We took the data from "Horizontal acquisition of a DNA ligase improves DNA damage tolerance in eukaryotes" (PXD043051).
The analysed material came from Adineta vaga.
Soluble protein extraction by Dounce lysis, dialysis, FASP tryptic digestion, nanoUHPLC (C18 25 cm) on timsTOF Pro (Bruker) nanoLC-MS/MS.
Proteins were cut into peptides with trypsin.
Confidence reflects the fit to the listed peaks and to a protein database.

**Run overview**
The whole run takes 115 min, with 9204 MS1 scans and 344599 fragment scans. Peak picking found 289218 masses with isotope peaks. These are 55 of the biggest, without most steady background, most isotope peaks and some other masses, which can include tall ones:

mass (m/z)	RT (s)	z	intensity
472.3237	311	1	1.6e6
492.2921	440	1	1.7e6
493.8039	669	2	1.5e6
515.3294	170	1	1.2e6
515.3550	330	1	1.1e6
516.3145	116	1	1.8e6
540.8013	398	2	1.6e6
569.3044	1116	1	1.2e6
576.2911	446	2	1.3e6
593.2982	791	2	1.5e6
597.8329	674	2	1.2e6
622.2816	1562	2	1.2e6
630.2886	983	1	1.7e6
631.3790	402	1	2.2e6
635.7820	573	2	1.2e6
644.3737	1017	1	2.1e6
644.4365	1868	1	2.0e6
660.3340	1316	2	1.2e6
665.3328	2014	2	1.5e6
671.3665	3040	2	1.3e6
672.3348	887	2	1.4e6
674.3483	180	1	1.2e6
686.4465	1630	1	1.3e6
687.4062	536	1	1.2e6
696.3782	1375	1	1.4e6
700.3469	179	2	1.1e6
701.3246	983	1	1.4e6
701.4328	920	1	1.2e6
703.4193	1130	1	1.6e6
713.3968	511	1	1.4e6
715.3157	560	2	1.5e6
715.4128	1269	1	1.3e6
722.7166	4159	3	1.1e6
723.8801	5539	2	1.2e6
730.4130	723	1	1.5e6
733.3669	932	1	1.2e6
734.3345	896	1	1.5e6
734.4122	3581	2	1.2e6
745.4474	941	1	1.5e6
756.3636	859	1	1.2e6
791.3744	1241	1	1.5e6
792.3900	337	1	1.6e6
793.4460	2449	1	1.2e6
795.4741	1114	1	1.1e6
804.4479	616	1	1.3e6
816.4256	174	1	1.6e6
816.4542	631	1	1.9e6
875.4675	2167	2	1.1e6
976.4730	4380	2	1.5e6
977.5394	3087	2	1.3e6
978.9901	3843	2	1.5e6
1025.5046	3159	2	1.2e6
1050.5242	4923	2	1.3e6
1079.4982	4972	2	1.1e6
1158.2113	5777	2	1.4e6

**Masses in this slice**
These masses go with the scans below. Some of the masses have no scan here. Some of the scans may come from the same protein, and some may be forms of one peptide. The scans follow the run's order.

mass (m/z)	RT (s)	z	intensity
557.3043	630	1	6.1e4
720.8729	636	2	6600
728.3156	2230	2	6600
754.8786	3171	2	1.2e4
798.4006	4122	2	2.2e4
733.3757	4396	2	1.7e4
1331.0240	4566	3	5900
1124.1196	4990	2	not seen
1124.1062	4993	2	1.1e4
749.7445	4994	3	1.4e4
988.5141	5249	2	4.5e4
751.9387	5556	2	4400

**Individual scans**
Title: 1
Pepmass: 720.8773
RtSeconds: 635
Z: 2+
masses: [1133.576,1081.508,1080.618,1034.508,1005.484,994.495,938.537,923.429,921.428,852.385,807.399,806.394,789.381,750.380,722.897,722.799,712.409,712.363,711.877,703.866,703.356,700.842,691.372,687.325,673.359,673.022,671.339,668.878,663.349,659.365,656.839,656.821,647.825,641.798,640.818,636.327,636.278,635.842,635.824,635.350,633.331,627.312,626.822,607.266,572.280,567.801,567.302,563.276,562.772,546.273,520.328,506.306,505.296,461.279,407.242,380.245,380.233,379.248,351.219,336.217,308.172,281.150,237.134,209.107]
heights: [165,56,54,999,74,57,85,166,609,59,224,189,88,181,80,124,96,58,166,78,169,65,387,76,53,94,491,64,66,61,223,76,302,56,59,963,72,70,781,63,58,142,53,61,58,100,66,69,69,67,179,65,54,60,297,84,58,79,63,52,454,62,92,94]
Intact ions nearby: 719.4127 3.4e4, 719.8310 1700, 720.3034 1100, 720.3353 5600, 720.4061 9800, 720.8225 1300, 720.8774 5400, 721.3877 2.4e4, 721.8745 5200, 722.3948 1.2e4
What it could be: {"VAHVLDDTETGRK": "99%"}
Protein: UDENN domain-containing protein (EDS130_LOCUS39862, A0A815Q281, Adineta ricciae)
Labelled peaks:
y4	461.279
y6	691.372
y7	806.394
y8	921.428
y9	1034.508
y10	1133.576
y10(2+)	567.302
y11(2+)	635.824
y12(2+)	671.339
b3	308.172
b4	407.242
b5	520.328
b6	635.350
b7	750.380
b10	1081.508
b12(2+)	647.825
y6-H2O	673.359
y7-NH3	789.381
y11-H2O(2+)	626.822
y11-NH3(2+)	627.312
a4	379.248
precursor-H2O(2+)	711.877
precursor-NH3(2+)	712.363
HV internal	237.134
y11(2+) M+1	636.327

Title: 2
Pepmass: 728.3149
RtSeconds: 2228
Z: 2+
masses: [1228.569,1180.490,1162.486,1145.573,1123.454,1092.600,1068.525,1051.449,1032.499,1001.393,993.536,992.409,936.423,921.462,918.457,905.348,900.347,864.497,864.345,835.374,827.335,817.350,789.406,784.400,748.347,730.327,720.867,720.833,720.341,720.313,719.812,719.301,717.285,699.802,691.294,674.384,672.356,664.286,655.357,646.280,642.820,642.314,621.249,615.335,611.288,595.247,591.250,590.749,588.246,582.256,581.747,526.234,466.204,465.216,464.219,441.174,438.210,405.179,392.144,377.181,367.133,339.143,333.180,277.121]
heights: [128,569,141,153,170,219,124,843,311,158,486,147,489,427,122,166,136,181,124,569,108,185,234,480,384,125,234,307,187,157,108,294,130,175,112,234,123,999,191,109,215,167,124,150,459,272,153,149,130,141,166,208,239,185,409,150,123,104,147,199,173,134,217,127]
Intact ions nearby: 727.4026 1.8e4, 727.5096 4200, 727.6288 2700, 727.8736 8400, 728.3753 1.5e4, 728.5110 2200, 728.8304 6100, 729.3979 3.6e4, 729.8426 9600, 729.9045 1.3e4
What it could be: {"GAFEDTSHFMGEK": "99%"}
Protein: UDENN domain-containing protein (EDS130_LOCUS39862, A0A815Q281, Adineta ricciae)
Labelled peaks:
y3	333.180
y4	464.219
y5	611.288
y6	748.347
y7	835.374
y8	936.423
y9	1051.449
y9(2+)	526.234
y11(2+)	664.286
y12(2+)	699.802
b4	405.179
b6	621.249
b9	992.409
b10	1123.454
b11	1180.490
b11(2+)	590.749
y6-H2O	730.327
y7-H2O	817.350
y10-H2O	1162.486
y10-H2O(2+)	581.747
y12-NH3(2+)	691.294
b8-H2O	827.335
a4	377.181
precursor-H2O(2+)	719.301
precursor-NH3(2+)	719.812
FE internal	277.121
FED internal	392.144
DTSH internal	441.174
b11(2+) M+1	591.250
precursor-NH3(2+) M+1	720.313

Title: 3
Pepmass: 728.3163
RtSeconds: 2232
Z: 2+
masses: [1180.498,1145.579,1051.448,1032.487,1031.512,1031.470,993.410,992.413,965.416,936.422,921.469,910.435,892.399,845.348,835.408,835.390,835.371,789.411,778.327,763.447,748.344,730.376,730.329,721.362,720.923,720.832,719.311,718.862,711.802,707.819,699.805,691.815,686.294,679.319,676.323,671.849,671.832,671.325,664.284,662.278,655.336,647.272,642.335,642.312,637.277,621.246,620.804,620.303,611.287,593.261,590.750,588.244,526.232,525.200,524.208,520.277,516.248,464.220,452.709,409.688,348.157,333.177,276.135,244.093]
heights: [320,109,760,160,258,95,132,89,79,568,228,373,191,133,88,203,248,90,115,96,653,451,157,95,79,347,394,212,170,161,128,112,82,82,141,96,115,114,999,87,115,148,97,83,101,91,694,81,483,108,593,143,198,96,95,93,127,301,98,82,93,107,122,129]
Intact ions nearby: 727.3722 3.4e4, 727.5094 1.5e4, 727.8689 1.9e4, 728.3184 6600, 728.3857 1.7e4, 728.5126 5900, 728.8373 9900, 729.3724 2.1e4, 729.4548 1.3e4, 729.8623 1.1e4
Same precursor as scan 2 and at about the same time. The peaks in common include scan 2's y5, y6, y7, y8, y9, y9(2+), y11(2+) and y12(2+).
What it could be: {"GAFEDTSHFMGEK": "99%"}
Protein: UDENN domain-containing protein (EDS130_LOCUS39862, A0A815Q281, Adineta ricciae)
Labelled peaks:
y3	333.177
y4	464.220
y5	611.287
y6	748.344
y7	835.371
y8	936.422
y9	1051.448
y9(2+)	526.232
y10	1180.498
y11(2+)	664.284
y12(2+)	699.805
b3	276.135
b6	621.246
b8	845.348
b9	992.413
b11(2+)	590.750
y6-H2O	730.329
a6	593.261
precursor-H2O(2+)	719.311
AFE internal	348.157

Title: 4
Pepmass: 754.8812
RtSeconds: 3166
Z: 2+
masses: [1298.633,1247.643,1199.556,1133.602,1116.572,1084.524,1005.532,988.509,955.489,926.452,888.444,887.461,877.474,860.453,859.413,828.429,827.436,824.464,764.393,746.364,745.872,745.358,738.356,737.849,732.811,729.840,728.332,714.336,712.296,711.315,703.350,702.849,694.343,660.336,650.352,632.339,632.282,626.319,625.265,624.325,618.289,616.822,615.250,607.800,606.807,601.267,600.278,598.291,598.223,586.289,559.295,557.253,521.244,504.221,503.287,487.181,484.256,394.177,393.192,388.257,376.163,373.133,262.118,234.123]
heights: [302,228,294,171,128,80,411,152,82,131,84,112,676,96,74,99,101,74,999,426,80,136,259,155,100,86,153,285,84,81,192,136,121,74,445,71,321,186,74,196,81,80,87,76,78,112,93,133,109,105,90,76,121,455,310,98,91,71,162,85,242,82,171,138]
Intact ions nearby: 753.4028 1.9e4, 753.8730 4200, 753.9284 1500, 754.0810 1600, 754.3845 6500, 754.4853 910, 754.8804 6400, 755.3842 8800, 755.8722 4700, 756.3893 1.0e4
What it could be: no reliable match

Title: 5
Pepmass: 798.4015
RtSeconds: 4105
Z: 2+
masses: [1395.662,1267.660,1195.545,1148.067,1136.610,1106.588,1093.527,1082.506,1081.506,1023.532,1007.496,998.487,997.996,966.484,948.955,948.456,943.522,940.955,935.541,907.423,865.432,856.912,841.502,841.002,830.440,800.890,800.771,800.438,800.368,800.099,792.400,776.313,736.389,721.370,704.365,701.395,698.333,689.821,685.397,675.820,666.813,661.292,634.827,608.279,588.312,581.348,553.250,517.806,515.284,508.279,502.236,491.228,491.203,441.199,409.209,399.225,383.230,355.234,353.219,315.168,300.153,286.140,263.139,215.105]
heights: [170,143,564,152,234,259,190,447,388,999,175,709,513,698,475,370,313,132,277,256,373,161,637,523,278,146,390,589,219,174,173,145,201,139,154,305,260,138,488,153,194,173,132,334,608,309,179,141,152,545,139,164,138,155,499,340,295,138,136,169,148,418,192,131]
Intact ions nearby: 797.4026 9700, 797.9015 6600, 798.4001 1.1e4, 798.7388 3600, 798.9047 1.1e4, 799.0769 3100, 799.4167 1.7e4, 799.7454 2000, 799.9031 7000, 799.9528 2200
What it could be: {"SISLNDTEDIVFDK": "99%"}
Protein: UDENN domain-containing protein (EDS130_LOCUS39862, A0A815Q281, Adineta ricciae)
Labelled peaks:
y3	409.209
y4	508.279
y6	736.389
y7	865.432
y8	966.484
y9	1081.506
y10	1195.545
y12	1395.662
y12(2+)	698.333
b5	515.284
y8-H2O	948.456
y12-NH3(2+)	689.821
b4-H2O	383.230
SLN internal	315.168
y9 M+1	1082.506

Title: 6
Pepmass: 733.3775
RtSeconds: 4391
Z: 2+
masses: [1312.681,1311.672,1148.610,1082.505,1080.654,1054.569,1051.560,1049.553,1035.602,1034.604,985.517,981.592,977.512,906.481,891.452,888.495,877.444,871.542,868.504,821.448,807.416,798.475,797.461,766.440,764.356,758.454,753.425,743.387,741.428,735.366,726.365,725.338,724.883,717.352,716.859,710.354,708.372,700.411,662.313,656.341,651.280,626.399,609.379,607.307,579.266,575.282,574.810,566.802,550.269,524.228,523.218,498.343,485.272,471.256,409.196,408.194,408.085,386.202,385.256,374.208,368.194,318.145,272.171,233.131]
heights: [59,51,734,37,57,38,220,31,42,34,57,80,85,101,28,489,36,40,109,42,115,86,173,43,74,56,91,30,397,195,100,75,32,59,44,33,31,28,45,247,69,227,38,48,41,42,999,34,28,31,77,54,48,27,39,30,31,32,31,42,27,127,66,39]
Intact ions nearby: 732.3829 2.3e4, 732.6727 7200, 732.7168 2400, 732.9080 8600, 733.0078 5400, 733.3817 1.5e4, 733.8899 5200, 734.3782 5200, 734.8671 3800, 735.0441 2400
What it could be: {"GPYPYFDQIIPR": "99%"}
Protein: UDENN domain-containing protein (EDS130_LOCUS39862, A0A815Q281, Adineta ricciae)
Labelled peaks:
y2	272.171
y3	385.256
y4	498.343
y5	626.399
y6	741.428
y7	888.495
y8	1051.560
y9	1148.610
y9(2+)	574.810
y10	1311.672
y10(2+)	656.341
b3	318.145
PYF internal	408.194
PYFD internal	523.218
PYFDQ internal	651.280
y10 M+1	1312.681

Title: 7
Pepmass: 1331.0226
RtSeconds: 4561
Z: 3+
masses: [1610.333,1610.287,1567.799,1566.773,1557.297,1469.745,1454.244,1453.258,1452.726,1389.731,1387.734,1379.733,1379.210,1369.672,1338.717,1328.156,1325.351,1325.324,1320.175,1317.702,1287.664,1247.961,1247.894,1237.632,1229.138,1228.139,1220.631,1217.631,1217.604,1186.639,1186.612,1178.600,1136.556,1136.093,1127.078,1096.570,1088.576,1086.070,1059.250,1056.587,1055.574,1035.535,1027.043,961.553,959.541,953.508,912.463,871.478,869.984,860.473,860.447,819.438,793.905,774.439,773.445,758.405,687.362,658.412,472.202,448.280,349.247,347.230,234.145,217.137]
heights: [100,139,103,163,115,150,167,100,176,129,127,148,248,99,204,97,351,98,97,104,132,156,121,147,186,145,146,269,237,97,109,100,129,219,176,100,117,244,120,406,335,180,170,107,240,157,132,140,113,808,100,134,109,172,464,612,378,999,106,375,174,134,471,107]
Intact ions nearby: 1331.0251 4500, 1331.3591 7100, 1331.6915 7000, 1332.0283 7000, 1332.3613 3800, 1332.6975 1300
What it could be: unassigned

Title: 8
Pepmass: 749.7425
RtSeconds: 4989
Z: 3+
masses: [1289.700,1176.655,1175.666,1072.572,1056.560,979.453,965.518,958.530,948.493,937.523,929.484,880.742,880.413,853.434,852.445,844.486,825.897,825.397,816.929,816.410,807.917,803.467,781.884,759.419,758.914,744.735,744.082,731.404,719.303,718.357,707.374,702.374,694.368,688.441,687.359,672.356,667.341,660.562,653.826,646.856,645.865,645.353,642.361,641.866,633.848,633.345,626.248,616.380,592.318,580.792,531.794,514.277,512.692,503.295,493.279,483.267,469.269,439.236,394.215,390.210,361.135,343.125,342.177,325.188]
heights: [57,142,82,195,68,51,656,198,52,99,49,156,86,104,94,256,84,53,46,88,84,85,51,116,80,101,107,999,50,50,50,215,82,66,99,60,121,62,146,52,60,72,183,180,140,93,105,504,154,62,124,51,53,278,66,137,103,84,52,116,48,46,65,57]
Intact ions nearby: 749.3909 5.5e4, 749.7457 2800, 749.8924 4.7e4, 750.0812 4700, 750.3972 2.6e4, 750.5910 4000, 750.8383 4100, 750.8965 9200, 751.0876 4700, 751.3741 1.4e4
What it could be: {"NNLLHPYLPLNNLDLLTNR": "99%"}
Protein: UDENN domain-containing protein (EDS130_LOCUS39862, A0A815Q281, Adineta ricciae)
Labelled peaks:
y3	390.210
y4	503.295
y5	616.380
y6	731.404
y7	844.486
y8	958.530
y9	1072.572
y11(2+)	641.866
b3	342.177
b5	592.318
b7	852.445
b8	965.518
b8(2+)	483.267
b9(2+)	531.794
b10	1175.666
b11	1289.700
b11(2+)	645.353
b12(2+)	702.374
b13(2+)	758.914
y11-NH3(2+)	633.345
b6-NH3	672.356
b8-NH3	948.493
b14-NH3(2+)	807.917
a8	937.523
precursor-NH3(3+)	744.082
PLN internal	325.188
PLNNLD internal	667.341
y11-NH3(2+) M+1	633.848
b13(2+) M+1	759.419

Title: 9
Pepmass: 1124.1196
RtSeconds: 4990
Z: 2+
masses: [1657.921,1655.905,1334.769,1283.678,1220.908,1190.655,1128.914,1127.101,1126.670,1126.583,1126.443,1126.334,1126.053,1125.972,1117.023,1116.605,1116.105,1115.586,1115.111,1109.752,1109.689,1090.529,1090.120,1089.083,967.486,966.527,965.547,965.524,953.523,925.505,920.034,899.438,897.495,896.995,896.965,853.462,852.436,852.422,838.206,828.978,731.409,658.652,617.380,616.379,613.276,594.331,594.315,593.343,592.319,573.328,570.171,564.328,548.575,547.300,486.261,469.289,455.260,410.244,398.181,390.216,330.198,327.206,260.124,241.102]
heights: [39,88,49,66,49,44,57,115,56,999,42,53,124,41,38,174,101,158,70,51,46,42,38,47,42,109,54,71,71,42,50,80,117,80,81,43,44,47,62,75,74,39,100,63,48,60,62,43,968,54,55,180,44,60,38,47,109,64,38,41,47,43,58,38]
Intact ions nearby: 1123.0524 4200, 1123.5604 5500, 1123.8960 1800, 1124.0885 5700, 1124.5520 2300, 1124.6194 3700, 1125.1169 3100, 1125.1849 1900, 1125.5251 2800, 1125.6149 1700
Same neutral mass as scan 8, at another charge and at about the same time. Shared peaks include scan 8's b5, b7, b8, y3, y5 and y6.
What it could be: {"NNLLHPYLPLNNLDLLTNR": "99%"}
Protein: UDENN domain-containing protein (EDS130_LOCUS39862, A0A815Q281, Adineta ricciae)
Labelled peaks:
y3	390.216
y5	616.379
y6	731.409
y10(2+)	593.343
y14	1655.905
y15(2+)	896.995
y16(2+)	953.523
b4	455.260
b5	592.319
b7	852.436
b8	965.524
y4-NH3	486.261
a5	564.328
precursor-H2O(2+)	1115.111
precursor-NH3(2+)	1115.586
HPY internal	398.181
y15(2+) M+1	897.495

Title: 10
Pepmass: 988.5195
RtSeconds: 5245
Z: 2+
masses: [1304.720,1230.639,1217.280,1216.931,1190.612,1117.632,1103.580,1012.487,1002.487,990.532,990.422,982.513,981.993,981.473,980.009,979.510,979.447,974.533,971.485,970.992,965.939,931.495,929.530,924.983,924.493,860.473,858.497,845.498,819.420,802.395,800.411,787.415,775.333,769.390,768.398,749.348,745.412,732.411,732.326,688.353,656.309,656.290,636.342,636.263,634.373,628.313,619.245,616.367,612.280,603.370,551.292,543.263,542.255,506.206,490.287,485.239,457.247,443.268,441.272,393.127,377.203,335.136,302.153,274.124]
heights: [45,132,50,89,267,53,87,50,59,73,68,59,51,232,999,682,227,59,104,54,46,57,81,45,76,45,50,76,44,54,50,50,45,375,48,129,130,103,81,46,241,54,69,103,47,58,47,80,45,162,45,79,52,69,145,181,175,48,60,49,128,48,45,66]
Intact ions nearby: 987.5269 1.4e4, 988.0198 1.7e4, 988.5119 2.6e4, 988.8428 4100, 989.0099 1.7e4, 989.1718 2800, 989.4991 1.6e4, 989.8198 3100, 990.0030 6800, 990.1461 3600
What it could be: {"QPLYGNISEELQ[+0.9840]LLTEK": "99%"}
Protein: UDENN domain-containing protein (EDS130_LOCUS39862, A0A815Q281, Adineta ricciae)
Labelled peaks:
y3	377.203
y4	490.287
y5	603.370
y6	732.411
y7	845.498
y8	974.533
y9	1103.580
y10	1190.612
y14(2+)	819.420
y16(2+)	924.493
b9	1002.487
b4-NH3	485.239
b5-NH3	542.255
b6-NH3	656.309
b7-H2O	768.398
b7-NH3	769.390
precursor-H2O(2+)	979.510
precursor-NH3(2+)	980.009
YGN internal	335.136

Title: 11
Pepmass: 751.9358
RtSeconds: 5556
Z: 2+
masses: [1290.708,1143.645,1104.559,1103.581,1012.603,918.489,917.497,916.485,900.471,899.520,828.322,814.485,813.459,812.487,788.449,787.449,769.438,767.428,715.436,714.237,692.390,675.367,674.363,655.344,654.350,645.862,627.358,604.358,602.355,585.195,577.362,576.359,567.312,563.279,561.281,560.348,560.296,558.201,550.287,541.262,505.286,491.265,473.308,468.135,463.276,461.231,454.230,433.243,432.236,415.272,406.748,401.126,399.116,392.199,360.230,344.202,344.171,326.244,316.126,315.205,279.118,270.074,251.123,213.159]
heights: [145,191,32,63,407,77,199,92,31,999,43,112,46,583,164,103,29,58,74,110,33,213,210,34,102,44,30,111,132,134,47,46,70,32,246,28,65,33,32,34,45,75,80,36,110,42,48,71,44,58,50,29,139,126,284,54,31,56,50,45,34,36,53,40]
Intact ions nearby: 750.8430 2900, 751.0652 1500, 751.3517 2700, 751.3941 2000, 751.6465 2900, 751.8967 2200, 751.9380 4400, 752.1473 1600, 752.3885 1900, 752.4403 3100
What it could be: {"VLFMLSPIENLVK": "99%"}
Protein: UDENN domain-containing protein (EDS130_LOCUS39862, A0A815Q281, Adineta ricciae)
Labelled peaks:
y4	473.308
y5	602.355
y6	715.436
y7	812.487
y7(2+)	406.748
y8	899.520
y9	1012.603
y10	1143.645
y11	1290.708
y11(2+)	645.862
b2	213.159
b3	360.230
b4	491.265
b5	604.358
b7	788.449
a4	463.276
a5	576.359
FM-CO internal	251.123
FM internal	279.118
LFM internal	392.199
PIEN internal	454.230
LFML internal	505.286
PIENL internal	567.312

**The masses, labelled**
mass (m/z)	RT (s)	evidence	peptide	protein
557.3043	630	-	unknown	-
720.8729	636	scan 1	VAHVLDDTETGRK	UDENN domain-containing protein (A0A815Q281)
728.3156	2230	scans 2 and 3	GAFEDTSHFMGEK	UDENN domain-containing protein (A0A815Q281)
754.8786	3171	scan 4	unknown	-
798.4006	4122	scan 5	SISLNDTEDIVFDK	UDENN domain-containing protein (A0A815Q281)
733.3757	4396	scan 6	GPYPYFDQIIPR	UDENN domain-containing protein (A0A815Q281)
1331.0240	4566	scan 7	unknown	-
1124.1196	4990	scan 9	NNLLHPYLPLNNLDLLTNR	UDENN domain-containing protein (A0A815Q281)
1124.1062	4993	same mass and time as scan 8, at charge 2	NNLLHPYLPLNNLDLLTNR	UDENN domain-containing protein (A0A815Q281)
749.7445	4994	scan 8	NNLLHPYLPLNNLDLLTNR	UDENN domain-containing protein (A0A815Q281)
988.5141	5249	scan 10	QPLYGNISEELQ[+0.9840]LLTEK	UDENN domain-containing protein (A0A815Q281)
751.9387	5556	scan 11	VLFMLSPIENLVK	UDENN domain-containing protein (A0A815Q281)

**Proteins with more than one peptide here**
- Scans 1, 2, 3, 5, 6, 8, 9, 10 and 11: 7 peptides of UDENN domain-containing protein (EDS130_LOCUS39862, A0A815Q281, Adineta ricciae). These scans cover residues 116-132, 190-202, 238-251, 359-377, 492-503, 519-531 and 534-546 of its 590 residues.